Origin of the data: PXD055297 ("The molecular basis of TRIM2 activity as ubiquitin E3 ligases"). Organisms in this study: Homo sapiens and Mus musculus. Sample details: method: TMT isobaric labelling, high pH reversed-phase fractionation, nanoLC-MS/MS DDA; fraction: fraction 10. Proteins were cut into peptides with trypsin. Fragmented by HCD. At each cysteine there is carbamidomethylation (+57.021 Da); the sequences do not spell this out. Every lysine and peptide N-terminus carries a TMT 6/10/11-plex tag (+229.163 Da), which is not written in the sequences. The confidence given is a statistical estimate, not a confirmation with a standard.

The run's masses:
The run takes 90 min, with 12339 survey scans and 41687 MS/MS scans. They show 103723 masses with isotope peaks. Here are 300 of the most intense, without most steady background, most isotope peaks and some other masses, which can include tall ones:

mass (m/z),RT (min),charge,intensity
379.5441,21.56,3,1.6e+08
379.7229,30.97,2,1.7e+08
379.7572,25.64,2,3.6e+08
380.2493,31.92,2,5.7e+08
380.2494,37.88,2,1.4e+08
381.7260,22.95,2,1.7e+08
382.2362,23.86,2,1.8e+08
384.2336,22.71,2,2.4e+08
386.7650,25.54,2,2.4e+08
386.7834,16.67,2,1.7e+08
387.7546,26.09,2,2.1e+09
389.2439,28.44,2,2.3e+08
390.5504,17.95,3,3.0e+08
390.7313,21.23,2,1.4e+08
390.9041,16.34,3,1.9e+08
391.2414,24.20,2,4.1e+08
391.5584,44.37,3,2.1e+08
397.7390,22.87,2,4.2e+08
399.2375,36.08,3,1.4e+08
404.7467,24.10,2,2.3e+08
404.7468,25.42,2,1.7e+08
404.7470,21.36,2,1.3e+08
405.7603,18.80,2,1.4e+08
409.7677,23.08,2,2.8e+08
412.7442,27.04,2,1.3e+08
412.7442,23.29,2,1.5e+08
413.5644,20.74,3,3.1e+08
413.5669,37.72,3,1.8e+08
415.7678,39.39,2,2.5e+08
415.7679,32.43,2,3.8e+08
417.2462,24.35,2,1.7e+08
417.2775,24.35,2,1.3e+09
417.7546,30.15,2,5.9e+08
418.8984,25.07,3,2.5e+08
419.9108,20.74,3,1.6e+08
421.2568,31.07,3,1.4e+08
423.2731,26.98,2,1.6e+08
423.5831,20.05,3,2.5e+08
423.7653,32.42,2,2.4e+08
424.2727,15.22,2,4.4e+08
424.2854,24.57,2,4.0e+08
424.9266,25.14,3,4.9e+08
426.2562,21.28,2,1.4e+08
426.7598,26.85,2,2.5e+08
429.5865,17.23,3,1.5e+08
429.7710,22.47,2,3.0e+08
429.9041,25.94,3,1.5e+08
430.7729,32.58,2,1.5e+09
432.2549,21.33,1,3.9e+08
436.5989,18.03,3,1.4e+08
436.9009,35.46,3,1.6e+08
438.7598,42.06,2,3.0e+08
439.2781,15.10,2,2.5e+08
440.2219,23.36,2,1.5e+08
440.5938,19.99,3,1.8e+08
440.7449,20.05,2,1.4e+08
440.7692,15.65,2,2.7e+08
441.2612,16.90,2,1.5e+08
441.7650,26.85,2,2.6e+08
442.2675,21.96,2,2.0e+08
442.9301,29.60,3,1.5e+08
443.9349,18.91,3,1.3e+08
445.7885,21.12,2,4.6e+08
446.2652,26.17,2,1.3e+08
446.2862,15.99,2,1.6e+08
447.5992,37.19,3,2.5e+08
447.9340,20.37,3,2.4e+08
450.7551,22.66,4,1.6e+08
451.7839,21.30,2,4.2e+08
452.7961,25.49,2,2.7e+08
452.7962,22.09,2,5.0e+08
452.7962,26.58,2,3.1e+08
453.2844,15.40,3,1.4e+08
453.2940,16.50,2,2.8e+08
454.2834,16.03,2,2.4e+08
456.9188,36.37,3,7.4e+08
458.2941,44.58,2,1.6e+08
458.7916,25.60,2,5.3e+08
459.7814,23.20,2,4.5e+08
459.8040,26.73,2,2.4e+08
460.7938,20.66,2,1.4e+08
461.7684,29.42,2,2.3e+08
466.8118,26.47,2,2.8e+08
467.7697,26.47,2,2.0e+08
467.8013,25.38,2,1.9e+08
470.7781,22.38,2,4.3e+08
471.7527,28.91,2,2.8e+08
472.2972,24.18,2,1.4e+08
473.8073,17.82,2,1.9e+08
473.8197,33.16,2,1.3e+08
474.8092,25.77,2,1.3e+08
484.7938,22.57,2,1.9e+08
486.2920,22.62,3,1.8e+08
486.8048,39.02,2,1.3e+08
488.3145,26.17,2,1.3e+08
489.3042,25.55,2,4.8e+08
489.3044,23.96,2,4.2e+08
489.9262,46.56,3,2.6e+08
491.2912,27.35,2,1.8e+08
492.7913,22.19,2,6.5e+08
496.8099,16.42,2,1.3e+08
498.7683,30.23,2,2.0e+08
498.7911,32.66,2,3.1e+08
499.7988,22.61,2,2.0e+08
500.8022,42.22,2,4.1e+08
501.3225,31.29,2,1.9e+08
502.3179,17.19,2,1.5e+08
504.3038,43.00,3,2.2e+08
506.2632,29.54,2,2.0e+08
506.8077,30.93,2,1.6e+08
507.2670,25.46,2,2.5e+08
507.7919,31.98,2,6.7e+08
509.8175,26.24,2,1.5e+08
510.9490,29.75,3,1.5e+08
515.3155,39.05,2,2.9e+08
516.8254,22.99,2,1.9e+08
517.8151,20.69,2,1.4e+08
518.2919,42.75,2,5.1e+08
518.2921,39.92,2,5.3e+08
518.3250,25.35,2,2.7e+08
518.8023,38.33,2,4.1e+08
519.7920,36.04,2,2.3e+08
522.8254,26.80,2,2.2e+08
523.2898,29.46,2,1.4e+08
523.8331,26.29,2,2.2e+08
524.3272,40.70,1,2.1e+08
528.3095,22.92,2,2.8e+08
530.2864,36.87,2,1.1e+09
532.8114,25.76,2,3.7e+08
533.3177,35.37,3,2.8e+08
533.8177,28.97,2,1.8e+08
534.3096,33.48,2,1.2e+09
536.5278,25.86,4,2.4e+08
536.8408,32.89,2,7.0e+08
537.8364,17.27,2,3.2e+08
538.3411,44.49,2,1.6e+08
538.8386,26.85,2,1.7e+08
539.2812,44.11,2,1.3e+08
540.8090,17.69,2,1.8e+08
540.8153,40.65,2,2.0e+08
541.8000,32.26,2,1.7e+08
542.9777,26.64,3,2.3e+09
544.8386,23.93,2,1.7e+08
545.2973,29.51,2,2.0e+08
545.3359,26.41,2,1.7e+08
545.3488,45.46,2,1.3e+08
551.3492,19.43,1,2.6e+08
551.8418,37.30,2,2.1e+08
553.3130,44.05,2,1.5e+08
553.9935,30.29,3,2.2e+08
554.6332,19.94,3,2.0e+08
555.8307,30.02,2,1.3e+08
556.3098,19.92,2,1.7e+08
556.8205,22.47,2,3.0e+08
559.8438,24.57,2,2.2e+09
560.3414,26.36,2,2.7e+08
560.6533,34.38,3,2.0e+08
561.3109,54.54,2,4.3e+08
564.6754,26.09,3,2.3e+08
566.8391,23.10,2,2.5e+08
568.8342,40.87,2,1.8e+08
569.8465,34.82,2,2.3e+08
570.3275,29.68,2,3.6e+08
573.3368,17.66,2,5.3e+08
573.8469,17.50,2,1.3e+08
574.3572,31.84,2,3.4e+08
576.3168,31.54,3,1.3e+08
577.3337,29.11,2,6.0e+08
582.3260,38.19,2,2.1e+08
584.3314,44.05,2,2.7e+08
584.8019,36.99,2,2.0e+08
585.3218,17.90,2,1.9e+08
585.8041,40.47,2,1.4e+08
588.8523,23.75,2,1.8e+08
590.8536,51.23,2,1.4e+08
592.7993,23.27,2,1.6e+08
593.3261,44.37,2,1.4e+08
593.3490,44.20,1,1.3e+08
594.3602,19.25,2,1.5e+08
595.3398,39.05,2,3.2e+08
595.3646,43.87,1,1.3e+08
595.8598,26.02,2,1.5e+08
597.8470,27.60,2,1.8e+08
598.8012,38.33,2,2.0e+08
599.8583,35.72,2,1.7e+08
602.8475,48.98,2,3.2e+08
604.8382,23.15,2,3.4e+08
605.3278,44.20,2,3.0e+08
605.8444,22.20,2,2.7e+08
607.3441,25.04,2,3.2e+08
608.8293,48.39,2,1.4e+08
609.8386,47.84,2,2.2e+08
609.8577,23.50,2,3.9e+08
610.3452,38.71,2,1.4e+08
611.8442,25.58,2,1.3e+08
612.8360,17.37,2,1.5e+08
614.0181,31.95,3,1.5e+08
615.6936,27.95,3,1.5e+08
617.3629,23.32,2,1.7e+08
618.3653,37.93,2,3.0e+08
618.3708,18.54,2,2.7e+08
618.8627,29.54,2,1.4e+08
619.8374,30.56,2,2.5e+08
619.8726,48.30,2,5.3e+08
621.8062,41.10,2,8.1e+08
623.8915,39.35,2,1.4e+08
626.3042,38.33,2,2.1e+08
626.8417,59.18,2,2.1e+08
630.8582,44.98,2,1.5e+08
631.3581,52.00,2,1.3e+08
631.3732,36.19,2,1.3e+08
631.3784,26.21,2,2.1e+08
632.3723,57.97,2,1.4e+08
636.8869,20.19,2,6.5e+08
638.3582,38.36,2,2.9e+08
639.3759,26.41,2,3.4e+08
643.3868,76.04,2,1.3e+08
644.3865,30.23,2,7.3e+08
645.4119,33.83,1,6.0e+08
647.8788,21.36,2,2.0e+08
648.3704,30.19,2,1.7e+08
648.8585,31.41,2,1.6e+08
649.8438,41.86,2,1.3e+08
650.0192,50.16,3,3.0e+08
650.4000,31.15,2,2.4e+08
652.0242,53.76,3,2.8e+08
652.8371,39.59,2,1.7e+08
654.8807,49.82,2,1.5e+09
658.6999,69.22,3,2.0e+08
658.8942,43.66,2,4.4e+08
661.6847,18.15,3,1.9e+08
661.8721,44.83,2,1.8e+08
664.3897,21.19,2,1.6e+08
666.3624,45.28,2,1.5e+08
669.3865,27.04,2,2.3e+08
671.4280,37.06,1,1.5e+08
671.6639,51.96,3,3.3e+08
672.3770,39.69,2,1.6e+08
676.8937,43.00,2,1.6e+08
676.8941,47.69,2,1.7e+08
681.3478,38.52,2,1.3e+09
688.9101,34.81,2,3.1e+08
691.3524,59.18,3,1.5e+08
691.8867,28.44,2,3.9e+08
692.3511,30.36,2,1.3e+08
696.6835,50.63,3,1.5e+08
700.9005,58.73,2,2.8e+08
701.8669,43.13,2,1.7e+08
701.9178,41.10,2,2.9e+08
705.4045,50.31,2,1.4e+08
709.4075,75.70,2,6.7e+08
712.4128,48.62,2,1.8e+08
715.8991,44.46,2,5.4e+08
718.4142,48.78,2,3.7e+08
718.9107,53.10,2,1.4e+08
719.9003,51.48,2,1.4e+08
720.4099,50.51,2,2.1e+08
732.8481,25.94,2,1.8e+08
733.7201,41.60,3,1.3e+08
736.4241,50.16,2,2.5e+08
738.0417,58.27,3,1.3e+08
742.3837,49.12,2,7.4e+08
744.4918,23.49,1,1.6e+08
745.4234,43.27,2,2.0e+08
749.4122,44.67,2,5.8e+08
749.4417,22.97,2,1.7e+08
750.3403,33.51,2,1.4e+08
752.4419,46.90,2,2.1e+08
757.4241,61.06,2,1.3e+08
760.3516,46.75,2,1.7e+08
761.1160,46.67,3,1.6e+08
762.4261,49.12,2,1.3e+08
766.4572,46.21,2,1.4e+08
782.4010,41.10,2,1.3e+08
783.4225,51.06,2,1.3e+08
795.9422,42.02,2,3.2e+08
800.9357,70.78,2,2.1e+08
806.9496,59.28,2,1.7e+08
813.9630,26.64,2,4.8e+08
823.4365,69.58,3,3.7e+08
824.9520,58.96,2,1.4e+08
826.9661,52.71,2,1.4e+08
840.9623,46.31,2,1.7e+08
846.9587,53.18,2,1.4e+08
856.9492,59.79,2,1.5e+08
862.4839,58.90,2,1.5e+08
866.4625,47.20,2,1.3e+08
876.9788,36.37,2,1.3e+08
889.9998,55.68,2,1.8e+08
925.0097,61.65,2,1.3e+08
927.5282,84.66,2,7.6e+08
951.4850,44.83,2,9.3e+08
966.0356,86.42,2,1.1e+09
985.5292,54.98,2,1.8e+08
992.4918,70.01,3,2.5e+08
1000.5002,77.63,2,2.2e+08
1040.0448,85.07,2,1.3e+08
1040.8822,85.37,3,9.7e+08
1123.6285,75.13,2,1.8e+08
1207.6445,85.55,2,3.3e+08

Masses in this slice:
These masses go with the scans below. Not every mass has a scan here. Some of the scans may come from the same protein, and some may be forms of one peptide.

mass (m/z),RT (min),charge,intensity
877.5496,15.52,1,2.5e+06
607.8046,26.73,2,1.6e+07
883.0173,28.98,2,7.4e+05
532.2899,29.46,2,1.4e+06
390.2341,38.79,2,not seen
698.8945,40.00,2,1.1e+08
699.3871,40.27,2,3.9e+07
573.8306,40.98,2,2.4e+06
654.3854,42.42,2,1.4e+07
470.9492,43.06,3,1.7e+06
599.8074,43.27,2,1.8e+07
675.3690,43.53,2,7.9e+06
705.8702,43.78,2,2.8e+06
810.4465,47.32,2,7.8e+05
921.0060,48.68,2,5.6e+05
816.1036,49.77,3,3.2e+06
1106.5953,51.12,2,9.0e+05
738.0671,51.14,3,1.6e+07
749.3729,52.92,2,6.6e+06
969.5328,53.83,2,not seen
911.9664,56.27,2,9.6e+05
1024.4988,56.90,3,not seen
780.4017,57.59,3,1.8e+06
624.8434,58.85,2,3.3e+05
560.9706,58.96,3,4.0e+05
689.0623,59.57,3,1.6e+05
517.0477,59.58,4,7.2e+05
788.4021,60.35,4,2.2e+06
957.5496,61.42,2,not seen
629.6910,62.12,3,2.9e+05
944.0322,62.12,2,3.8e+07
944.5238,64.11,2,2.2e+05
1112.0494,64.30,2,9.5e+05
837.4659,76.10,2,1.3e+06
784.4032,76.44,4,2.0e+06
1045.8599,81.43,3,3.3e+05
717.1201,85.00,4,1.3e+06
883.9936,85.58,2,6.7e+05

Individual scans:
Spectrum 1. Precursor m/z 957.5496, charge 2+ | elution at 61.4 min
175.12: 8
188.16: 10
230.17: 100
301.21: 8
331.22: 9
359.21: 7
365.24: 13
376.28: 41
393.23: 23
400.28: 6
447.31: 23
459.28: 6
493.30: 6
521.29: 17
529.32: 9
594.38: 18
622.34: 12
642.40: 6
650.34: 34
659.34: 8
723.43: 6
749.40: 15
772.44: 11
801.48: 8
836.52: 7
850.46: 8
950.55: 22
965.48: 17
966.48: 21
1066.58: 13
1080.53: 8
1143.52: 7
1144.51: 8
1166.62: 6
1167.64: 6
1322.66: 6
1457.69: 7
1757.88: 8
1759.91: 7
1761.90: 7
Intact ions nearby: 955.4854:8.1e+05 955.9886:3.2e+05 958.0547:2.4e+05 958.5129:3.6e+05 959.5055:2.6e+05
Potential peptides:
1. AVEIEIETPQQAK: 99%
Fragment matches: 230.17 [intact tag], 301.21 [b1], 376.28 [y1], 400.28 [b2], 447.31 [y2], 529.32 [b3], 642.40 [b4], 749.40 [y11-17(2+)]

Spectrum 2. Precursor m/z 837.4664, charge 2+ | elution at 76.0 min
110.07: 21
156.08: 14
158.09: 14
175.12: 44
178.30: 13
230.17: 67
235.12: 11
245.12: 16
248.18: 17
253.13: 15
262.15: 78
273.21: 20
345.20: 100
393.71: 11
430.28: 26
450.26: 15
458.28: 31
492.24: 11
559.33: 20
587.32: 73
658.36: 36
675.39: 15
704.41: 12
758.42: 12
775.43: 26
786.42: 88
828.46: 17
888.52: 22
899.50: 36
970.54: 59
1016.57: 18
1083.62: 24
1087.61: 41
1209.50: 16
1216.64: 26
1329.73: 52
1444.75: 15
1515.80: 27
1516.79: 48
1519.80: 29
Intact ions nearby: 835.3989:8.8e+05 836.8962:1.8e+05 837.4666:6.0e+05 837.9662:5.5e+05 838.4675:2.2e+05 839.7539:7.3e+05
Potential peptides:
1. DLEAQIAIVTESR: 99%
Fragment matches: 158.09 [y1-17], 175.12 [y1], 230.17 [intact tag], 245.12 [y2-17], 262.15 [y2], 345.20 [b1], 430.28 [a2], 458.28 [b2], 492.24 [y4], 559.33 [a3], 587.32 [b3], 658.36 [b4], 758.42 [a5], 775.43 [y7], 786.42 [b5], 828.46 [precursor-18(2+)], 888.52 [y8], 899.50 [b6], 970.54 [b7], 1016.57 [y9], 1083.62 [b8], 1087.61 [y10], 1216.64 [y11], 1329.73 [y12]

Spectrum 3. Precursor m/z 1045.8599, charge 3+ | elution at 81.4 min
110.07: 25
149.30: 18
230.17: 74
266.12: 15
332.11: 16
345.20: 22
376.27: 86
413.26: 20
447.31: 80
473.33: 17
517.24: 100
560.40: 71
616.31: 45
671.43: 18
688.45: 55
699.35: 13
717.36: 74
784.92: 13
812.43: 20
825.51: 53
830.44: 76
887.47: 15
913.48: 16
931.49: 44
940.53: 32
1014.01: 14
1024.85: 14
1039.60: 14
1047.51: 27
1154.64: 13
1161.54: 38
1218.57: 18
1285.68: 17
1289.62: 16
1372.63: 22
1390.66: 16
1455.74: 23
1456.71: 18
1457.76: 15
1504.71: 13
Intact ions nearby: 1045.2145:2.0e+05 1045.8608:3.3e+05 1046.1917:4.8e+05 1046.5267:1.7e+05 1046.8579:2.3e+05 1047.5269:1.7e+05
Potential peptides:
1. DGDVTITN[Deamidated]DGATILSM[Oxidation]MDVDHQIAK: 80%
2. DGDVTITN[Deamidated]DGATILSMM[Oxidation]DVDHQIAK: 10%
Fragment matches for the first candidate: 110.07 [H immonium], 230.17 [intact tag], 266.12 [HQ internal], 332.11 [TN[Deamidated]D internal], 345.20 [b1], 376.27 [y1], 413.26 [y5(2+)], 447.31 [y2], 517.24 [b3], 560.40 [y3], 616.31 [b4], 671.43 [y4-17], 688.45 [y4], 699.35 [b5-18], 717.36 [b5], 812.43 [b6-18], 825.51 [y5], 830.44 [b6], 913.48 [b7-18], 931.49 [b7], 940.53 [y6], 1039.60 [y7], 1154.64 [y8], 1161.54 [b9], 1218.57 [b10], 1285.68 [y9], 1289.62 [b11], 1372.63 [b12-18], 1390.66 [b12], 1455.74 [y11-64]

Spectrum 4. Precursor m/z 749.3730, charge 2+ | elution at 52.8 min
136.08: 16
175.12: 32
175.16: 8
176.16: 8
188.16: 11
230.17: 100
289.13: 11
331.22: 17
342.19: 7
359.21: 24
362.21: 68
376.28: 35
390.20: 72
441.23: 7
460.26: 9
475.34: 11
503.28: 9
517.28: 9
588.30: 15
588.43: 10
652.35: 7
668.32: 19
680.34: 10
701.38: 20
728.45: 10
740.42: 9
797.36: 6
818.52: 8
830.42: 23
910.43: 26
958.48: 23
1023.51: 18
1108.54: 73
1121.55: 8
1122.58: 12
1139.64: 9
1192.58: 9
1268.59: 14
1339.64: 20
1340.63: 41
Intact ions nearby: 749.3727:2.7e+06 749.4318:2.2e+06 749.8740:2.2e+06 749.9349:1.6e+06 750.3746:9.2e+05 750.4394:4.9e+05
Potential peptides:
1. CPTLEQYAMR: 99%
Fragment matches: 136.08 [Y immonium], 175.12 [y1], 230.17 [intact tag], 289.13 [y2-17], 362.21 [a1], 390.20 [b1], 441.23 [PTLE internal], 588.30 [b3], 668.32 [y5], 701.38 [b4], 797.36 [y6], 830.42 [b5], 910.43 [y7], 958.48 [b6], 1108.54 [y9], 1121.55 [b7], 1192.58 [b8]

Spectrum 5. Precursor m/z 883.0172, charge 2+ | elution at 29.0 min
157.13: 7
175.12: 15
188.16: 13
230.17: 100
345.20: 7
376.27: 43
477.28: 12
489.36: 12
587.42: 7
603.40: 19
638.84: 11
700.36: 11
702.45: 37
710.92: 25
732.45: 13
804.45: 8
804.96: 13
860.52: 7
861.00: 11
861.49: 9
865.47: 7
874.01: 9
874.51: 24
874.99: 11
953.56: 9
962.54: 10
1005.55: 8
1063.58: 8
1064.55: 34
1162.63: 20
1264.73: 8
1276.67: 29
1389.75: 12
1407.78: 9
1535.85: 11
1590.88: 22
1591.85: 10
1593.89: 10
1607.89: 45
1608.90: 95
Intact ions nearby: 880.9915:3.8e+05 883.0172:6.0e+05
Potential peptides:
1. DKTTEENIK: 99%
Fragment matches: 230.17 [intact tag], 345.20 [b1], 376.27 [y1], 489.36 [y2], 603.40 [y3], 638.84 [b7(2+)], 702.45 [b2], 710.92 [y8(2+)], 732.45 [y4], 861.49 [y5], 874.01 [precursor-18(2+)], 874.51 [precursor-17(2+)], 962.54 [y6], 1063.58 [y7], 1162.63 [b6], 1276.67 [b7], 1389.75 [b8]

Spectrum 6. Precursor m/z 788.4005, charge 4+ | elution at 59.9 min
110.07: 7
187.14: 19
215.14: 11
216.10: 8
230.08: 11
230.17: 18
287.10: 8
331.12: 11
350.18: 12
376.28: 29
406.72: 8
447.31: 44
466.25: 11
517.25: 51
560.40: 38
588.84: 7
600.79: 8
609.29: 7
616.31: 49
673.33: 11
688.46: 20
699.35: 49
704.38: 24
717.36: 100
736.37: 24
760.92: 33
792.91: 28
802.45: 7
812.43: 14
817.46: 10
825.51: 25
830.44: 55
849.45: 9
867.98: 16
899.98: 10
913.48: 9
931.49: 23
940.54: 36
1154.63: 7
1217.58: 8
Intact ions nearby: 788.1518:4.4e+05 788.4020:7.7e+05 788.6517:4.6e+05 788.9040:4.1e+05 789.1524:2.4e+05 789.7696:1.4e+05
Potential peptides:
1. DGDVTITNDGATILSM[Oxidation]M[Oxidation]DVDHQIAK: 99%
Fragment matches: 110.07 [H immonium], 187.14 [TI-28 internal], 215.14 [TI internal], 216.10 [TN internal], 230.08 [ND internal], 230.17 [intact tag], 287.10 [NDG internal], 331.12 [TND internal], 376.28 [y1], 447.31 [y2], 517.25 [b3], 560.40 [y3], 616.31 [b4], 688.46 [y4], 699.35 [b5-18], 717.36 [b5], 802.45 [a6], 812.43 [b6-18], 825.51 [y5], 830.44 [b6], 913.48 [b7-18], 931.49 [b7], 940.54 [y6], 1154.63 [y8], 1217.58 [b10]

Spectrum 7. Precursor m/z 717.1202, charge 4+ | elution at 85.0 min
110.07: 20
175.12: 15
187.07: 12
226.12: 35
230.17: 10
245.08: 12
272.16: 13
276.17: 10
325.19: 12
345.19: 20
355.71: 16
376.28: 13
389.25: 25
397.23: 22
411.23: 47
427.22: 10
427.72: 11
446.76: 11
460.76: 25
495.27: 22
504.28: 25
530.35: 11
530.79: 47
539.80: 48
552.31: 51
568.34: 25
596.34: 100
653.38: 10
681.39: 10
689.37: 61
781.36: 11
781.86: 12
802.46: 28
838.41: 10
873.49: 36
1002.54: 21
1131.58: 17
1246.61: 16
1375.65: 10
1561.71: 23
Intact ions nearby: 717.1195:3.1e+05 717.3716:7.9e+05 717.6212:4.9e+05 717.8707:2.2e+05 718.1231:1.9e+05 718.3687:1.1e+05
Potential peptides:
1. YPQAIYTLCSSCALNM[Oxidation]WLAK via the M+1 peak: 45%
Fragment matches: 230.17 [intact tag], 376.28 [y1], 504.28 [y6(2+)], 596.34 [y8(2+)], 689.37 [b4], 802.46 [b5]

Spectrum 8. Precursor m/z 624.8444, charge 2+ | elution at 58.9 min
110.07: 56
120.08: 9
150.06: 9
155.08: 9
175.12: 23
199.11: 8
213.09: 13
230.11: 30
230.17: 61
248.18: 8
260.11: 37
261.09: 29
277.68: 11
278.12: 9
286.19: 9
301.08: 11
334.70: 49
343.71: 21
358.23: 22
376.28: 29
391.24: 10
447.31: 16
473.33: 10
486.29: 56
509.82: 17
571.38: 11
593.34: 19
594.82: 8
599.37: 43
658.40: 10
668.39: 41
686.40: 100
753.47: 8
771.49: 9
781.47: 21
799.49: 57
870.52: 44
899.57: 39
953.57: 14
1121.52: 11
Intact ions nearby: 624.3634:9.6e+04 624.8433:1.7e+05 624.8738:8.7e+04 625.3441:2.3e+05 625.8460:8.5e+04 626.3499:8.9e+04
Potential peptides:
1. QQISLATQM: 99%
Fragment matches: 150.06 [y1], 230.11 [TQ internal], 230.17 [intact tag], 260.11 [y2-18], 261.09 [y2-17], 278.12 [y2], 358.23 [b1], 486.29 [b2], 571.38 [a3], 599.37 [b3], 658.40 [a4], 668.39 [b4-18], 686.40 [b4], 771.49 [a5], 781.47 [b5-18], 799.49 [b5], 870.52 [b6], 953.57 [b7-18]

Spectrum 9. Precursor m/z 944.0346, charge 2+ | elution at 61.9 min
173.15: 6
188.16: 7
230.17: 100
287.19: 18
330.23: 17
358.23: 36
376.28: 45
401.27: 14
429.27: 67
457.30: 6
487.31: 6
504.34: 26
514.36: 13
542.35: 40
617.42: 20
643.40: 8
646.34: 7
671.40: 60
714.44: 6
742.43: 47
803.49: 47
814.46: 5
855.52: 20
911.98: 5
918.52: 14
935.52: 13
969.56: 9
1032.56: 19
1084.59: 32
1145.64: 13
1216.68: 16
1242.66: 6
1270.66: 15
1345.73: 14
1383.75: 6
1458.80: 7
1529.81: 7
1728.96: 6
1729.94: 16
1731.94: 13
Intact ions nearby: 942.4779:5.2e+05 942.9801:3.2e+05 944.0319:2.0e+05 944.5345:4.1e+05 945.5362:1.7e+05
Potential peptides:
1. GAAIEALNDGELQK: 99%
Fragment matches: 230.17 [intact tag], 287.19 [b1], 330.23 [a2], 358.23 [b2], 376.28 [y1], 401.27 [a3], 429.27 [b3], 487.31 [y2-17], 504.34 [y2], 514.36 [a4], 542.35 [b4], 617.42 [y3], 643.40 [a5], 671.40 [b5], 714.44 [a6], 742.43 [b6], 803.49 [y5], 855.52 [b7], 918.52 [y6], 935.52 [precursor-17(2+)], 969.56 [b8], 1032.56 [y7], 1084.59 [b9], 1145.64 [y8], 1216.68 [y9], 1242.66 [a11], 1270.66 [b11], 1345.73 [y10], 1383.75 [b12], 1458.80 [y11]

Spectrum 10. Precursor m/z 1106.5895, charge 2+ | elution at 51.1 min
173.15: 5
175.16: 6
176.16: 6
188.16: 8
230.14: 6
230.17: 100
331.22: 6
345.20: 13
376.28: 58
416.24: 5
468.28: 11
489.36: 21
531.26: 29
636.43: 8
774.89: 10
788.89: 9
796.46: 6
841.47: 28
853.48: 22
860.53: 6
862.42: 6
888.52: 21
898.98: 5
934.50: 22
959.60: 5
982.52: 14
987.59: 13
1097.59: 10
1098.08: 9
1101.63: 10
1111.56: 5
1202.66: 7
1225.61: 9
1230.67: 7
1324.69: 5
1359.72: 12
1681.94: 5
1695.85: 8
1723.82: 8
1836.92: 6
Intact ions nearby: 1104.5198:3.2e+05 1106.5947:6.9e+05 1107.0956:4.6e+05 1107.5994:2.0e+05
Potential peptides:
1. DADKVNEEGCFIK: 90%
Fragment matches: 230.17 [intact tag], 345.20 [b1], 376.28 [y1], 416.24 [b2], 489.36 [y2], 531.26 [b3], 636.43 [y3], 788.89 [b10(2+)], 796.46 [y4], 841.47 [y10(2+)], 853.48 [y5], 862.42 [b11(2+)], 888.52 [b4], 898.98 [y11(2+)], 934.50 [y12(2+)], 959.60 [a5], 982.52 [y6], 987.59 [b5], 1097.59 [precursor-18(2+)], 1098.08 [precursor-17(2+)], 1101.63 [b6], 1111.56 [y7], 1225.61 [y8], 1230.67 [b7], 1324.69 [y9], 1359.72 [b8], 1681.94 [y10], 1695.85 [a11], 1723.82 [b11], 1836.92 [b12]

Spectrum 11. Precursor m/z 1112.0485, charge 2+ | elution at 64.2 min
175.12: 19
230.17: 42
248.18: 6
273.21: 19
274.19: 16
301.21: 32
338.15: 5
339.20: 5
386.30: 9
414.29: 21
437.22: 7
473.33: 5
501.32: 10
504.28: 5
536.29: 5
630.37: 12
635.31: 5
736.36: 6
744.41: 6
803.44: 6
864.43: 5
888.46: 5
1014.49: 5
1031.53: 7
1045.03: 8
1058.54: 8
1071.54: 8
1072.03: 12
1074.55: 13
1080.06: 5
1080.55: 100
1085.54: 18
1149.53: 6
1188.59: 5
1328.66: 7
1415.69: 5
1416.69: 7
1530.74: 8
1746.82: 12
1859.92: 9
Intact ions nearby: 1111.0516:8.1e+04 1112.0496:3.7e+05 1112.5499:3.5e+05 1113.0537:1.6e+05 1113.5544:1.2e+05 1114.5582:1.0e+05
Potential peptides:
1. ALSENSGM[Oxidation]NPIQTMTEVR: 99%
Fragment matches: 175.12 [y1], 230.17 [intact tag], 273.21 [a1], 274.19 [y2], 301.21 [b1], 339.20 [PIQ internal], 386.30 [a2], 414.29 [b2], 473.33 [a3], 501.32 [b3], 504.28 [y4], 630.37 [b4], 635.31 [y5], 736.36 [y6], 744.41 [b5], 864.43 [y7], 888.46 [b7], 1074.55 [y9], 1085.54 [b9-64], 1149.53 [b9], 1188.59 [y10], 1328.66 [y12-64], 1415.69 [y13-64], 1416.69 [y13-64+i]

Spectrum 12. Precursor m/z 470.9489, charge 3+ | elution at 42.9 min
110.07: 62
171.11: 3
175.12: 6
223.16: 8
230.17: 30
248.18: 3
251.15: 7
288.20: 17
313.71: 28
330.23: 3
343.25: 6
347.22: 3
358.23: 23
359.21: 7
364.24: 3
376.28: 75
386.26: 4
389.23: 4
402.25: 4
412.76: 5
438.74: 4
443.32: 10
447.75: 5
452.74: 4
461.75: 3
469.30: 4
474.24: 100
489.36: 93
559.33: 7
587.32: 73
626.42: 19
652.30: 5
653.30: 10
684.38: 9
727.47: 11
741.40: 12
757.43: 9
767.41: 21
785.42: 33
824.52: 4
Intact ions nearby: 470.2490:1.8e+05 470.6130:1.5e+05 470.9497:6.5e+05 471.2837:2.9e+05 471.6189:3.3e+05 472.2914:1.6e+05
Potential peptides:
1. EDLPTHLK: 99%
Fragment matches: 110.07 [H immonium], 223.16 [HL-28 internal], 230.17 [intact tag], 251.15 [HL internal], 313.71 [y3(2+)], 359.21 [b1], 364.24 [y4(2+)], 376.28 [y1], 412.76 [y5(2+)], 452.74 [b6-18(2+)], 461.75 [b6(2+)], 469.30 [y6(2+)], 474.24 [b2], 489.36 [y2], 559.33 [a3], 587.32 [b3], 626.42 [y3], 684.38 [b4], 727.47 [y4], 757.43 [a5], 767.41 [b5-18], 785.42 [b5], 824.52 [y5]

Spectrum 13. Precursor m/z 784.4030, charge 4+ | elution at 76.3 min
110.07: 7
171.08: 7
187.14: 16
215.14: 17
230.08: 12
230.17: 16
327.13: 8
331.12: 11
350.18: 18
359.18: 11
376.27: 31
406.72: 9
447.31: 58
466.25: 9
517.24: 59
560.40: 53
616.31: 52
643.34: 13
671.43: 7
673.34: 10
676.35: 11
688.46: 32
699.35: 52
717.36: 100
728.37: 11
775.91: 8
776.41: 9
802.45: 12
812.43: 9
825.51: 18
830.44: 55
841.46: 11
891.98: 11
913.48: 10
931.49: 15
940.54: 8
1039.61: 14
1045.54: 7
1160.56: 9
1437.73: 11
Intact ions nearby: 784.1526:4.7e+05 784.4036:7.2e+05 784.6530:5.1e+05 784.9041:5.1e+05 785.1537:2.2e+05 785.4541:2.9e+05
Compared with scan 6, this peptide measures about 15.99 Da lighter. Shared peaks include scan 6's b6, b7, y1, y2, y3, y4, y5 and y6.
Potential peptides:
1. DGDVTITNDGATILSM[Oxidation]MDVDHQIAK: 80%
2. DGDVTITNDGATILSMM[Oxidation]DVDHQIAK: 5%
Fragment matches for the first candidate: 110.07 [H immonium], 187.14 [TI-28 internal], 215.14 [TI internal], 230.08 [ND internal], 230.17 [intact tag], 331.12 [TND internal], 376.27 [y1], 447.31 [y2], 517.24 [b3], 560.40 [y3], 616.31 [b4], 643.34 [y9(2+)], 671.43 [y4-17], 688.46 [y4], 699.35 [b5-18], 717.36 [b5], 802.45 [a6], 812.43 [b6-18], 825.51 [y5], 830.44 [b6], 913.48 [b7-18], 931.49 [b7], 940.54 [y6], 1039.61 [y7], 1045.54 [b8], 1160.56 [b9]

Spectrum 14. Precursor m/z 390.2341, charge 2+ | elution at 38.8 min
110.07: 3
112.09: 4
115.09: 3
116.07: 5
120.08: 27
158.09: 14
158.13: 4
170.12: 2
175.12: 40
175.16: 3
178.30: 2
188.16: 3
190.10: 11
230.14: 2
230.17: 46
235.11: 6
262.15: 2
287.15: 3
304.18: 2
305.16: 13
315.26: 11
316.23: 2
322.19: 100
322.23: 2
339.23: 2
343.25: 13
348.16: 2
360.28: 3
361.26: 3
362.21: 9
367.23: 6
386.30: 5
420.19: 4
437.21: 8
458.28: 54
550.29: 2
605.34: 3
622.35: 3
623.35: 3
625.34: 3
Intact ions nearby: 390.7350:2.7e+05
Potential peptides: no reliable match

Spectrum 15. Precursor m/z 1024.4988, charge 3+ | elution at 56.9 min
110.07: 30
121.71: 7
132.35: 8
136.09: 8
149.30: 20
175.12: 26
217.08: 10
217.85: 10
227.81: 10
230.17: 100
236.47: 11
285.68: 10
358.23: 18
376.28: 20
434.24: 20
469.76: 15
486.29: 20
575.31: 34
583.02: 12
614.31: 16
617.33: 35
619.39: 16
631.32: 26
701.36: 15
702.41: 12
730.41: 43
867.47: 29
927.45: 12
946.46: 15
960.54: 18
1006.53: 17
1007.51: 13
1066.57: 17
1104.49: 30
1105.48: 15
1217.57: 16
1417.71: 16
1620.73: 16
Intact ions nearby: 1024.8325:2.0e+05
Potential peptides:
1. QQMLHAQTFHSDSLLSQEEAAAAGDR via the M+1 peak: 90%
Fragment matches: 110.07 [H immonium], 175.12 [y1], 230.17 [intact tag], 358.23 [b1], 434.24 [b5(2+)], 469.76 [b6(2+)], 486.29 [b2], 575.31 [b8-18(2+)], 617.33 [b3], 631.32 [y7], 730.41 [b4], 867.47 [b5], 927.45 [b14(2+)], 1066.57 [b7], 1104.49 [y11], 1217.57 [y12], 1417.71 [y14]

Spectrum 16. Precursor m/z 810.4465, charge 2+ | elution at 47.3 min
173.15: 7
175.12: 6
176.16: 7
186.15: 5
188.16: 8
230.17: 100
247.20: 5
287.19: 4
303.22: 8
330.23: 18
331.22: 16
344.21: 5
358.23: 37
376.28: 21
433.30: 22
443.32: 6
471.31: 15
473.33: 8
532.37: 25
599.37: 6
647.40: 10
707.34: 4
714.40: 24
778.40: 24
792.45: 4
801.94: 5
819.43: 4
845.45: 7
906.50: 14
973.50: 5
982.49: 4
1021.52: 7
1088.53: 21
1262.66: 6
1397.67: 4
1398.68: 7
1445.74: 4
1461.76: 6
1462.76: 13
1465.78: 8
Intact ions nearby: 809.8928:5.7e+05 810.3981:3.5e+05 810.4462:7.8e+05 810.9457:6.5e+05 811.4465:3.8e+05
Potential peptides:
1. QLQDMQDVGK: 99%
Fragment matches: 230.17 [intact tag], 330.23 [a1], 358.23 [b1], 376.28 [y1], 433.30 [y2], 443.32 [a2], 471.31 [b2], 532.37 [y3], 599.37 [b3], 647.40 [y4], 714.40 [b4], 801.94 [precursor-17(2+)], 845.45 [b5], 906.50 [y6], 973.50 [b6], 1021.52 [y7], 1088.53 [b7], 1262.66 [y9]

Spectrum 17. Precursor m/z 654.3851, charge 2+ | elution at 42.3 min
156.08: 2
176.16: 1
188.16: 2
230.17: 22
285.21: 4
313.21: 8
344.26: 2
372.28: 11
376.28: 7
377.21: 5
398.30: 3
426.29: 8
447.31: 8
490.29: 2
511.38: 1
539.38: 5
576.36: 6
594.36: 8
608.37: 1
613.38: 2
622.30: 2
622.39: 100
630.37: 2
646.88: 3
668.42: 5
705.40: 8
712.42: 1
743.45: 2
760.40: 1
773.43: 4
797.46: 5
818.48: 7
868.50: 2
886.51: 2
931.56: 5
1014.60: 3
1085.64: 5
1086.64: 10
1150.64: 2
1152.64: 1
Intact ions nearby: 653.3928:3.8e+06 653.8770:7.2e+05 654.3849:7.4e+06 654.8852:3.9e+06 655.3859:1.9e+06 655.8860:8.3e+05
Potential peptides:
1. M[Oxidation]IIEEAK: 75%
2. M[Oxidation]LLEEAK: 25%
Fragment matches for the first candidate: 230.17 [intact tag], 376.28 [y1], 377.21 [b1], 426.29 [b2-64], 447.31 [y2], 490.29 [b2], 539.38 [b3-64], 576.36 [y3], 622.39 [precursor-64(2+)], 668.42 [b4-64], 705.40 [y4], 797.46 [b5-64], 818.48 [y5], 868.50 [b6-64], 931.56 [y6]

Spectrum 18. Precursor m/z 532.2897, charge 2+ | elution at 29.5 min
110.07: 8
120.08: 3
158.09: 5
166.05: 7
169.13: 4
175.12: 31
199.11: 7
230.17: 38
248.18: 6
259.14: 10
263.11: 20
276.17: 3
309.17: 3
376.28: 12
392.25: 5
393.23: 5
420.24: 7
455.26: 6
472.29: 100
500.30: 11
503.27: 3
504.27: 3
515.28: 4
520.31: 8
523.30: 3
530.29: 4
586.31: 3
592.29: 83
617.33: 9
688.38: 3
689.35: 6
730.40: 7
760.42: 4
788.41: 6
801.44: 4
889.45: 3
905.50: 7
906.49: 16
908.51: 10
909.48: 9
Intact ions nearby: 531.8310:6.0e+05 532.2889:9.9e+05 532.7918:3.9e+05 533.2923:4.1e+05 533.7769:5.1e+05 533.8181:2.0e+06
Potential peptides:
1. W[Trp->Kynurenin]GDPVTR: 90%
Fragment matches: 158.09 [y1-17], 175.12 [y1], 230.17 [intact tag], 259.14 [y2-17], 276.17 [y2], 392.25 [a1], 420.24 [b1], 455.26 [y4-17], 472.29 [y4], 592.29 [b3], 689.35 [b4], 760.42 [a5], 788.41 [b5]

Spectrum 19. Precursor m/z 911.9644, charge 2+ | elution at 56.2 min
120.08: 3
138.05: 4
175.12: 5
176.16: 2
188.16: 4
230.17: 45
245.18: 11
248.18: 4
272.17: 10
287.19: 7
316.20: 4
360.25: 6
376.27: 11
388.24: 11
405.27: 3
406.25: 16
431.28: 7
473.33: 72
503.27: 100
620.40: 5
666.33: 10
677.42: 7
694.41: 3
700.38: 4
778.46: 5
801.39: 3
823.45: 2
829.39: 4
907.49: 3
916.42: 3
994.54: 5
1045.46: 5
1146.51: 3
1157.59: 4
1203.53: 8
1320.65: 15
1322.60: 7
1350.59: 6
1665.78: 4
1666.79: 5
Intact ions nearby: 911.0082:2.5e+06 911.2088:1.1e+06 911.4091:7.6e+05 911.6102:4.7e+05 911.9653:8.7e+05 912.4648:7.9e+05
Potential peptides:
1. GTN[Deamidated]YYSETGFPK: 99%
Fragment matches: 120.08 [F immonium], 230.17 [intact tag], 287.19 [b1], 360.25 [a2], 376.27 [y1], 388.24 [b2], 473.33 [y2], 503.27 [b3], 620.40 [y3], 666.33 [b4], 677.42 [y4], 778.46 [y5], 801.39 [a5], 829.39 [b5], 916.42 [b6], 994.54 [y7], 1045.46 [b7], 1146.51 [b8], 1157.59 [y8], 1203.53 [b9], 1320.65 [y9], 1322.60 [a10], 1350.59 [b10]

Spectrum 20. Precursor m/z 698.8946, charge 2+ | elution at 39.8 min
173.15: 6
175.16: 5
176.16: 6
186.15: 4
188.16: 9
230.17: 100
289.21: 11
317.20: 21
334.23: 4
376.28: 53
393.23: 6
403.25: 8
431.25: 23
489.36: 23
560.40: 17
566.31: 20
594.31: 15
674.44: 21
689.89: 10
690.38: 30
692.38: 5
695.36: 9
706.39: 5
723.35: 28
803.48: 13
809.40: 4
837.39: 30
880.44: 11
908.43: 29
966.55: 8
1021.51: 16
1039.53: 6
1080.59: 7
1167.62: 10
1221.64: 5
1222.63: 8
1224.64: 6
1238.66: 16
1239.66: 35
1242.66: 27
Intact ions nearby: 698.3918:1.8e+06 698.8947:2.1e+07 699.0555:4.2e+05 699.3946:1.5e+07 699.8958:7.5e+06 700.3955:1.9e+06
Potential peptides:
1. SNYENALK: 99%
Fragment matches: 230.17 [intact tag], 289.21 [a1], 317.20 [b1], 376.28 [y1], 403.25 [a2], 431.25 [b2], 489.36 [y2], 560.40 [y3], 566.31 [a3], 594.31 [b3], 674.44 [y4], 689.89 [precursor-18(2+)], 690.38 [precursor-17(2+)], 695.36 [a4], 723.35 [b4], 803.48 [y5], 809.40 [a5], 837.39 [b5], 880.44 [a6], 908.43 [b6], 966.55 [y6], 1021.51 [b7], 1080.59 [y7]

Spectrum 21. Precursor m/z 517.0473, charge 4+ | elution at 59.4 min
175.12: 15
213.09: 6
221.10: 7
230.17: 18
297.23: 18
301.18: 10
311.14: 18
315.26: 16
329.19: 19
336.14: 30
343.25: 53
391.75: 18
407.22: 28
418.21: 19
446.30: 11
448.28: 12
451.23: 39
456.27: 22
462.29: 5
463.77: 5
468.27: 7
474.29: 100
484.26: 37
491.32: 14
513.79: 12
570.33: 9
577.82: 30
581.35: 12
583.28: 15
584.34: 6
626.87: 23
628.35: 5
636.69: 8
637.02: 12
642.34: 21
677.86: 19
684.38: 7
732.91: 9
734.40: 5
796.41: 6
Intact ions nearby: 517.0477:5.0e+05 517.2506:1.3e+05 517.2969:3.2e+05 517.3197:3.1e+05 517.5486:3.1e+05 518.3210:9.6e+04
Potential peptides:
1. TNRPDLIDEALLRPGR: 99%
Fragment matches: 175.12 [y1], 230.17 [intact tag], 301.18 [b3(2+)], 329.19 [y3], 391.75 [y7(2+)], 407.22 [b5(2+)], 456.27 [y8(2+)], 463.77 [b6(2+)], 468.27 [y4-17], 513.79 [y9(2+)], 570.33 [y10(2+)], 577.82 [b8(2+)], 581.35 [y5-17], 584.34 [b3-17], 626.87 [y11(2+)], 642.34 [b9(2+)], 677.86 [b10(2+)], 684.38 [y12(2+)], 732.91 [y13(2+)], 734.40 [b11(2+)], 796.41 [b5-17]

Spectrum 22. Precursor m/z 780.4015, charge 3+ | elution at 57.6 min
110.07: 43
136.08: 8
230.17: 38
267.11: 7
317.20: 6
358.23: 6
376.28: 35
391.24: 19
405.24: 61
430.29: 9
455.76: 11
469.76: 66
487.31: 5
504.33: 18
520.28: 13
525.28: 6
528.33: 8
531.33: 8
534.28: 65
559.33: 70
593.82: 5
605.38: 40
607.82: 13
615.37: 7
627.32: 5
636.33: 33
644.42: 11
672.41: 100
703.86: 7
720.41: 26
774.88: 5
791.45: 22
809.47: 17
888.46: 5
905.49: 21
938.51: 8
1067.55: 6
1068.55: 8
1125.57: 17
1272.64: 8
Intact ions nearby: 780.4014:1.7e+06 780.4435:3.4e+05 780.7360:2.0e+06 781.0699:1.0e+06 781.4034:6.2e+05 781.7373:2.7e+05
Potential peptides:
1. SLELHEEFGYNADTQK: 99%
Fragment matches: 110.07 [H immonium], 136.08 [Y immonium], 230.17 [intact tag], 267.11 [HE internal], 317.20 [b1], 376.28 [y1], 405.24 [b5(2+)], 430.29 [b2], 469.76 [b6(2+)], 487.31 [y2-17], 504.33 [y2], 525.28 [b7-18(2+)], 531.33 [a3], 534.28 [b7(2+)], 559.33 [b3], 605.38 [y3], 607.82 [b8(2+)], 627.32 [b9-18(2+)], 636.33 [b9(2+)], 644.42 [a4], 672.41 [b4], 720.41 [y4], 774.88 [b11(2+)], 791.45 [y5], 809.47 [b5], 888.46 [y6-17], 905.49 [y6], 938.51 [b6], 1067.55 [b7], 1068.55 [y7], 1125.57 [y8], 1272.64 [y9]

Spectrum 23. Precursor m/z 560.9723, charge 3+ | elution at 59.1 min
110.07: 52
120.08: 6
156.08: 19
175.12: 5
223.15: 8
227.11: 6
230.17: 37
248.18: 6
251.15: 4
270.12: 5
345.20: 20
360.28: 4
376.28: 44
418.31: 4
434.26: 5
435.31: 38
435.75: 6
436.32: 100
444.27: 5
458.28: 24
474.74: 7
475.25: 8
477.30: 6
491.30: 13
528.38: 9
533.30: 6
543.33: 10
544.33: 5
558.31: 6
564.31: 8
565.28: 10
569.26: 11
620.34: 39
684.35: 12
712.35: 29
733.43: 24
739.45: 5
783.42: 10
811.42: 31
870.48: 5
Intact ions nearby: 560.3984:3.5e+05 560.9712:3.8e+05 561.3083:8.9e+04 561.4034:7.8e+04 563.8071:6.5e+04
Potential peptides:
1. N[Deamidated]YGFVHIEDK: 99%
Fragment matches: 110.07 [H immonium], 120.08 [F immonium], 223.15 [HI-28 internal], 230.17 [intact tag], 251.15 [HI internal], 345.20 [b1], 376.28 [y1], 435.75 [y5(2+)], 474.74 [b6(2+)], 475.25 [b6(2+)+i], 491.30 [y2], 565.28 [b3], 620.34 [y3], 684.35 [a4], 712.35 [b4], 733.43 [y4], 783.42 [a5], 811.42 [b5], 870.48 [y5]

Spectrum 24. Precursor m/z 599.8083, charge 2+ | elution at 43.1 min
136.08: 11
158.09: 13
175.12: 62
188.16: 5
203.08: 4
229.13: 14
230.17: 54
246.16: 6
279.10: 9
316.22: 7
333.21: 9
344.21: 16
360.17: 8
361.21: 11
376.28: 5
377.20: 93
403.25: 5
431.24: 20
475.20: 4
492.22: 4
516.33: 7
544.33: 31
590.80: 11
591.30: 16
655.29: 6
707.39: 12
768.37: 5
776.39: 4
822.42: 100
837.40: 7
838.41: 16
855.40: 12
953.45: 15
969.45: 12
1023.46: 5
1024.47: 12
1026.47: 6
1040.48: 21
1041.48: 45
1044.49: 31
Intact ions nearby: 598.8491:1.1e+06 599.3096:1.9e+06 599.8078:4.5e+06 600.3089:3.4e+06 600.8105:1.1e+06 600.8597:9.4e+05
Potential peptides:
1. NSLYDMAR: 99%
Fragment matches: 136.08 [Y immonium], 158.09 [y1-17], 175.12 [y1], 203.08 [MA internal], 229.13 [y2-17], 230.17 [intact tag], 246.16 [y2], 279.10 [YD internal], 316.22 [a1], 344.21 [b1], 360.17 [y3-17], 377.20 [y3], 403.25 [a2], 431.24 [b2], 475.20 [y4-17], 492.22 [y4], 516.33 [a3], 544.33 [b3], 590.80 [precursor-18(2+)], 591.30 [precursor-17(2+)], 655.29 [y5], 707.39 [b4], 768.37 [y6], 822.42 [b5], 855.40 [y7], 953.45 [b6]

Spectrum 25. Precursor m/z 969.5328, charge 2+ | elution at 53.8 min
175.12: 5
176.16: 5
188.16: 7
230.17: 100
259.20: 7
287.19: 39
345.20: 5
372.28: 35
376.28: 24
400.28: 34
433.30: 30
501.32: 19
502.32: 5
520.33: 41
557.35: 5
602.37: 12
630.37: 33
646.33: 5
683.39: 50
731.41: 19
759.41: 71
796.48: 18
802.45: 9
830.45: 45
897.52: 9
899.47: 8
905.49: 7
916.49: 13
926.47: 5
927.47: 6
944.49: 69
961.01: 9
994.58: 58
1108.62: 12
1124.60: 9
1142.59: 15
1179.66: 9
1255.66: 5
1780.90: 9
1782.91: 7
Potential peptides:
1. GITEEANPTIYSGK: 99%
Fragment matches: 230.17 [intact tag], 259.20 [a1], 287.19 [b1], 372.28 [a2], 376.28 [y1], 400.28 [b2], 433.30 [y2], 501.32 [b3], 502.32 [y3-18], 520.33 [y3], 602.37 [a4], 630.37 [b4], 683.39 [y4], 731.41 [a5], 759.41 [b5], 796.48 [y5], 802.45 [a6], 830.45 [b6], 897.52 [y6], 916.49 [a7], 926.47 [b7-18], 927.47 [b7-17], 944.49 [b7], 994.58 [y7], 1108.62 [y8], 1142.59 [b9], 1179.66 [y9]

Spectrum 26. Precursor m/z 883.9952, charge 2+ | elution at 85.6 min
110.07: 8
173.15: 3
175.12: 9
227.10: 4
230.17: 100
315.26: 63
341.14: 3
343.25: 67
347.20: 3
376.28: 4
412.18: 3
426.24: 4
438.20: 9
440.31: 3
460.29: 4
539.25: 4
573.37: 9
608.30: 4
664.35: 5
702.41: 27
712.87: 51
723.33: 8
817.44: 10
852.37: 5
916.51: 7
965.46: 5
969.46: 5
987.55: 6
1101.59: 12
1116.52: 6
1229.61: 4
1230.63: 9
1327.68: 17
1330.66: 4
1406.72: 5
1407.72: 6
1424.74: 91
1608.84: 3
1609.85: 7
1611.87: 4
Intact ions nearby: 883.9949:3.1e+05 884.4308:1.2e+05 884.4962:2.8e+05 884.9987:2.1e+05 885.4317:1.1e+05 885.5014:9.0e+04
Potential peptides:
1. IPPENAVDEILTAR: 99%
Fragment matches: 175.12 [y1], 227.10 [PE internal], 230.17 [intact tag], 315.26 [a1], 341.14 [PEN internal], 343.25 [b1], 347.20 [y3], 412.18 [PENA internal], 438.20 [PPEN internal], 440.31 [b2], 460.29 [y4], 573.37 [y5], 608.30 [PPENAV internal], 664.35 [y12(2+)], 702.41 [y6], 712.87 [y13(2+)], 817.44 [y7], 916.51 [y8], 987.55 [y9], 1101.59 [y10], 1230.63 [y11], 1327.68 [y12], 1406.72 [y13-18], 1407.72 [y13-17], 1424.74 [y13]

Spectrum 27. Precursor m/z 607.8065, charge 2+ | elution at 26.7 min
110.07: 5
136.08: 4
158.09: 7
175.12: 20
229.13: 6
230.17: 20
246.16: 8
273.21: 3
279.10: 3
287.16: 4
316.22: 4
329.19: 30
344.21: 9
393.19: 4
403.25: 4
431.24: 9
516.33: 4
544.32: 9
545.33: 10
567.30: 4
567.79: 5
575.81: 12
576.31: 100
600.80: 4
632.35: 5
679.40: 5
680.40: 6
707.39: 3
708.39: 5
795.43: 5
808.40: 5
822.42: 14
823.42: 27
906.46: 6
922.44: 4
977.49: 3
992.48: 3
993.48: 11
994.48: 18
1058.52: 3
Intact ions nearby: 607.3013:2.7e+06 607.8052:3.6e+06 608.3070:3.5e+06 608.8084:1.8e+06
Against scan 24, this peptide measures about 16.00 Da heavier. The peaks in common include that scan's b1, b2, b4, b5, y1 and y2. Moved by the same mass: scan 24's y3 to 393.19.
Potential peptides:
1. NSLYDM[Oxidation]AR: 99%
Fragment matches: 136.08 [Y immonium], 158.09 [y1-17], 175.12 [y1], 229.13 [y2-17], 230.17 [intact tag], 246.16 [y2], 316.22 [a1], 329.19 [y3-64], 344.21 [b1], 393.19 [y3], 403.25 [a2], 431.24 [b2], 516.33 [a3], 575.81 [precursor-64(2+)], 679.40 [a4], 707.39 [b4], 822.42 [b5]

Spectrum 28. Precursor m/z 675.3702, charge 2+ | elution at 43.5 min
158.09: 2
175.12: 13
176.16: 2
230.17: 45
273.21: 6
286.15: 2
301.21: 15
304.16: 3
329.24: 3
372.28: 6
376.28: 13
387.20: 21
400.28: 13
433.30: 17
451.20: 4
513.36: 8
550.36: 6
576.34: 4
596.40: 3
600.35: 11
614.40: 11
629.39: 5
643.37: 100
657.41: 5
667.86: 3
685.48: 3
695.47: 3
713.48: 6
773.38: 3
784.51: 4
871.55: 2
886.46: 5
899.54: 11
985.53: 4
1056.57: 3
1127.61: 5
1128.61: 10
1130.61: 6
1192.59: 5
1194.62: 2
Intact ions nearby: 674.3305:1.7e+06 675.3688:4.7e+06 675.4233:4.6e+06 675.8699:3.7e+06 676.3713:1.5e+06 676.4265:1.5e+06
Potential peptides:
1. AVLTVADM[Oxidation]ER: 99%
Fragment matches: 158.09 [y1-17], 175.12 [y1], 230.17 [intact tag], 273.21 [a1], 286.15 [y2-18], 301.21 [b1], 304.16 [y2], 372.28 [a2], 387.20 [y3-64], 400.28 [b2], 451.20 [y3], 513.36 [b3], 596.40 [b4-18], 614.40 [b4], 643.37 [precursor-64(2+)], 685.48 [a5], 695.47 [b5-18], 713.48 [b5], 773.38 [y7-64], 784.51 [b6], 871.55 [a7], 886.46 [y8-64], 899.54 [b7], 985.53 [y9-64]

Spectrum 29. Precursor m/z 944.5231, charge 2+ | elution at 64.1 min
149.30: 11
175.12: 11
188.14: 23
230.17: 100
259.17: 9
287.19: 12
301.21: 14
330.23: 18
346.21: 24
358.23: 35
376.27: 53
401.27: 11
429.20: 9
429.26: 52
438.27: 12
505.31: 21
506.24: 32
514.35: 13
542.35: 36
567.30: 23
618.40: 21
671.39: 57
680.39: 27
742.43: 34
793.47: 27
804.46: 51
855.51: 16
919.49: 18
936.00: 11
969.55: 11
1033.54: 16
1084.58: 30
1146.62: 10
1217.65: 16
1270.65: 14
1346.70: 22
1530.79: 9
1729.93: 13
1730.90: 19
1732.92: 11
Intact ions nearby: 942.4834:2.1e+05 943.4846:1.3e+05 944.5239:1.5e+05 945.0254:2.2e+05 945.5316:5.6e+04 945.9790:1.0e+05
Compared with scan 9, this peptide measures about 0.98 Da heavier. Recurring here: that scan's b4, b5, b6, b7, b8, b9, b11 and y1. Shifted by that mass: that scan's y2 to 505.31, y3 to 618.40, y5 to 804.46, y6 to 919.49, y7 to 1033.54.
Potential peptides:
1. GAAIEALNDGELQ[Deamidated]K: 99%
Fragment matches: 230.17 [intact tag], 287.19 [b1], 330.23 [a2], 358.23 [b2], 376.27 [y1], 401.27 [a3], 429.26 [b3], 505.31 [y2], 514.35 [a4], 542.35 [b4], 618.40 [y3], 671.39 [b5], 742.43 [b6], 804.46 [y5], 855.51 [b7], 919.49 [y6], 936.00 [precursor-17(2+)], 969.55 [b8], 1033.54 [y7], 1084.58 [b9], 1146.62 [y8], 1217.65 [y9], 1270.65 [b11], 1346.70 [y10], 1530.79 [y12]

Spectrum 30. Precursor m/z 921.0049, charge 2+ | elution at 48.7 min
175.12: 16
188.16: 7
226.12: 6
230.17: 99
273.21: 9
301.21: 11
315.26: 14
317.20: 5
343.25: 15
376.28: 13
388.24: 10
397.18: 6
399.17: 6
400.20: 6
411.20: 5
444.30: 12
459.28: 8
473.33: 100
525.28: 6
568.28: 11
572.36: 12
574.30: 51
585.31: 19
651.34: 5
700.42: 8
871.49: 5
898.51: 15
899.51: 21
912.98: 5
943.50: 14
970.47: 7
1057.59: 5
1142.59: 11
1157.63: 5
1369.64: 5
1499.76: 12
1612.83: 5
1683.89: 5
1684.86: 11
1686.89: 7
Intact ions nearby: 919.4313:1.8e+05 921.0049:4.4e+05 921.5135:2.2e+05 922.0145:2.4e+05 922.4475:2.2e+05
Potential peptides:
1. LTQQAGDLTVPAGGQR: 99%
Fragment matches: 175.12 [y1], 226.12 [PAG internal], 230.17 [intact tag], 315.26 [a1], 343.25 [b1], 400.20 [y4-17], 411.20 [PAGGQ internal], 444.30 [b2], 568.28 [y6-17], 572.36 [b3], 585.31 [y6], 700.42 [b4], 898.51 [y9], 943.50 [b7], 1157.63 [b9]

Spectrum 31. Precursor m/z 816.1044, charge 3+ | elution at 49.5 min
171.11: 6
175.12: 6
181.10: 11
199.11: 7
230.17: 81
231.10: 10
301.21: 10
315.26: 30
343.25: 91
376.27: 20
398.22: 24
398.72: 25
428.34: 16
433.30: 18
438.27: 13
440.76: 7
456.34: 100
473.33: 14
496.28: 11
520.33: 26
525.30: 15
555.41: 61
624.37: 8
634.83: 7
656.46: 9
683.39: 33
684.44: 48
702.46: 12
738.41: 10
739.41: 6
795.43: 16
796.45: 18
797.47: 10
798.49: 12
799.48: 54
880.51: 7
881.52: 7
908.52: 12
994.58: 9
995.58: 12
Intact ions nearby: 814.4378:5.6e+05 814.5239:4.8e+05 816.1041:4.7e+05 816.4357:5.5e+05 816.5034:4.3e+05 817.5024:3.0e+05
Relative to scan 25, the neutral mass is about 508.24 Da heavier. Recurring here: that scan's y1, y2, y3, y4 and y7. Shifted by that mass: that scan's b1 to 795.43 (b6 here), b2 to 908.52 (b7 here).
Potential peptides:
1. AHSVNGITEEANPTIYSGK: 99%
Fragment matches: 230.17 [intact tag], 301.21 [b1], 376.27 [y1], 398.22 [b6(2+)], 433.30 [y2], 438.27 [b2], 496.28 [b8-18(2+)], 520.33 [y3], 525.30 [b3], 624.37 [b4], 683.39 [y4], 738.41 [b5], 795.43 [b6], 908.52 [b7], 994.58 [y7]

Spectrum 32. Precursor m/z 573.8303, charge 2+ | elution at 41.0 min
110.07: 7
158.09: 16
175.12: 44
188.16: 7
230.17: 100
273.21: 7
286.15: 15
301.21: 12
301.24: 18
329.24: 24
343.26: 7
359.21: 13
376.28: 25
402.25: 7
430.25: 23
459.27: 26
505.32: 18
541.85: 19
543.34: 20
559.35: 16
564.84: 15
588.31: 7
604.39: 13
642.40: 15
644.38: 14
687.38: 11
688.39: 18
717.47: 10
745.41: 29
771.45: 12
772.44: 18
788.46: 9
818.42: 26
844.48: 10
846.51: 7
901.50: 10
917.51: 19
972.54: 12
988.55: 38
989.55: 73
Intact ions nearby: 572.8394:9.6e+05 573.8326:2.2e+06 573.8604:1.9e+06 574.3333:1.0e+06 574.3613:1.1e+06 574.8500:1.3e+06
Potential peptides:
1. VMVEGVGAR: 99%
Fragment matches: 158.09 [y1-17], 175.12 [y1], 230.17 [intact tag], 286.15 [y3-17], 301.24 [a1], 329.24 [b1], 459.27 [y5], 559.35 [b3], 588.31 [y6], 687.38 [y7], 688.39 [b4], 745.41 [b5], 818.42 [y8], 844.48 [b6], 901.50 [b7], 972.54 [b8]

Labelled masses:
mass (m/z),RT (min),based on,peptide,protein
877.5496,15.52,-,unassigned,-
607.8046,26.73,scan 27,NSLYDM[Oxidation]AR,Rbm4b (or a close relative)
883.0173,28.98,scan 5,DKTTEENIK,St13
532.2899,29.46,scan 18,W[Trp->Kynurenin]GDPVTR,Nsf
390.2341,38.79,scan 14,unassigned,-
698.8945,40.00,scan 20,SNYENALK,Tspan6
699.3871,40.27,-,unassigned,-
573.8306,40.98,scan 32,VMVEGVGAR,Mib1
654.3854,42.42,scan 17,M[Oxidation]IIEEAK (I or L uncertain),Cct5 (or a close relative)
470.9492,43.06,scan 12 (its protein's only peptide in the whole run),EDLPTHLK,Traf4 (rests on one peptide)
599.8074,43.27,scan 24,NSLYDMAR,Rbm4b (or a close relative)
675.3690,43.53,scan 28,AVLTVADM[Oxidation]ER,Cct5
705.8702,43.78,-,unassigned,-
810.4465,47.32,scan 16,QLQDMQDVGK,Mib1
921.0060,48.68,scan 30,LTQQAGDLTVPAGGQR,Arfip1
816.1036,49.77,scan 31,AHSVNGITEEANPTIYSGK,Csde1
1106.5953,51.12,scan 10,DADKVNEEGCFIK,Tspan6
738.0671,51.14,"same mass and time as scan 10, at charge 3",DADKVNEEGCFIK,Tspan6
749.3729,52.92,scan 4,CPTLEQYAMR,Cct5
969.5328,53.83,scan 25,GITEEANPTIYSGK,Csde1
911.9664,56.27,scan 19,GTN[Deamidated]YYSETGFPK,Tspan6
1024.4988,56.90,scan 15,QQMLHAQTFHSDSLLSQEEAAAAGDR via the M+1 peak,Pgs1
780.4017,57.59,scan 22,SLELHEEFGYNADTQK,Arfip1
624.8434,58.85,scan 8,QQISLATQM,Cct5
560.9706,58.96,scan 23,N[Deamidated]YGFVHIEDK,Rbm4b (or a close relative)
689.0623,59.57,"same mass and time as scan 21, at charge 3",TNRPDLIDEALLRPGR,Nsf
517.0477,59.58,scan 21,TNRPDLIDEALLRPGR,Nsf
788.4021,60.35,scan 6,DGDVTITNDGATILSM[Oxidation]M[Oxidation]DVDHQIAK,Cct5
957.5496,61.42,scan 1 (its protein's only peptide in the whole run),AVEIEIETPQQAK,Xpc (rests on one peptide)
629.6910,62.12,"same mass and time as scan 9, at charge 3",GAAIEALNDGELQK,St13
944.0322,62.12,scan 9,GAAIEALNDGELQK,St13
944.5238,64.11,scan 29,GAAIEALNDGELQ[Deamidated]K,St13
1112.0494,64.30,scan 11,ALSENSGM[Oxidation]NPIQTMTEVR,Cct5
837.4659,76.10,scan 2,DLEAQIAIVTESR,Pgs1
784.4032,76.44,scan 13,DGDVTITNDGATILSM[Oxidation]MDVDHQIAK (site uncertain),Cct5
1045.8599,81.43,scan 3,DGDVTITN[Deamidated]DGATILSM[Oxidation]MDVDHQIAK (site uncertain),Cct5
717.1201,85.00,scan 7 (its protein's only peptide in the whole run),YPQAIYTLCSSCALNM[Oxidation]WLAK via the M+1 peak (only a guess),"THAP12, if the peptide is right (rests on one peptide)"
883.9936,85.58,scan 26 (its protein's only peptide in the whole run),IPPENAVDEILTAR,Pag1 (rests on one peptide)

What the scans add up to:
- Scans 2 and 15: 2 peptides of CDP-diacylglycerol--glycerol-3-phosphate 3-phosphatidyltransferase, mitochondrial (Pgs1, Q8BHF7). These scans cover residues 315-340 and 494-506 of its 553 residues.
- Scans 3, 4, 6, 8, 11, 13, 17 and 28: 6 peptides of T-complex protein 1 subunit epsilon (Cct5, P80316). These scans cover residues 65-89, 192-201, 393-399, 440-449, 461-478 and 515-523 of its 541 residues. 1 of the peptides could also come from a close relative.
- Scans 5, 9 and 29: 2 peptides of Hsc70-interacting protein (St13, Q99L47). These scans cover residues 61-69 and 118-131 of its 371 residues.
- Scans 10, 19 and 20: 3 peptides of Tetraspanin-6 (Tspan6, O70401). These scans cover residues 124-131, 164-175 and 188-200 of its 245 residues.
- Scans 16 and 32: 2 peptides of E3 ubiquitin-protein ligase MIB1 (Mib1, Q80SY4). These scans cover residues 9-17 and 717-726 of its 1006 residues.
- Scans 18 and 21: 2 peptides of Vesicle-fusing ATPase (Nsf, P46460). These scans cover residues 373-388 and 510-516 of its 744 residues.
- Scans 22 and 30: 2 peptides of Arfaptin-1 (Arfip1, G5E8V9). These scans cover residues 88-103 and 207-222 of its 373 residues.
- Scans 23, 24 and 27: 2 peptides of RNA-binding protein 4B (Rbm4b, Q8VE92). These scans cover residues 36-45 and 335-342 of its 357 residues. Each could also come from a close relative.
- Scans 25 and 31: 2 peptides of Cold shock domain-containing protein E1 (Csde1, Q91W50). These scans cover residues 582-600 of its 798 residues.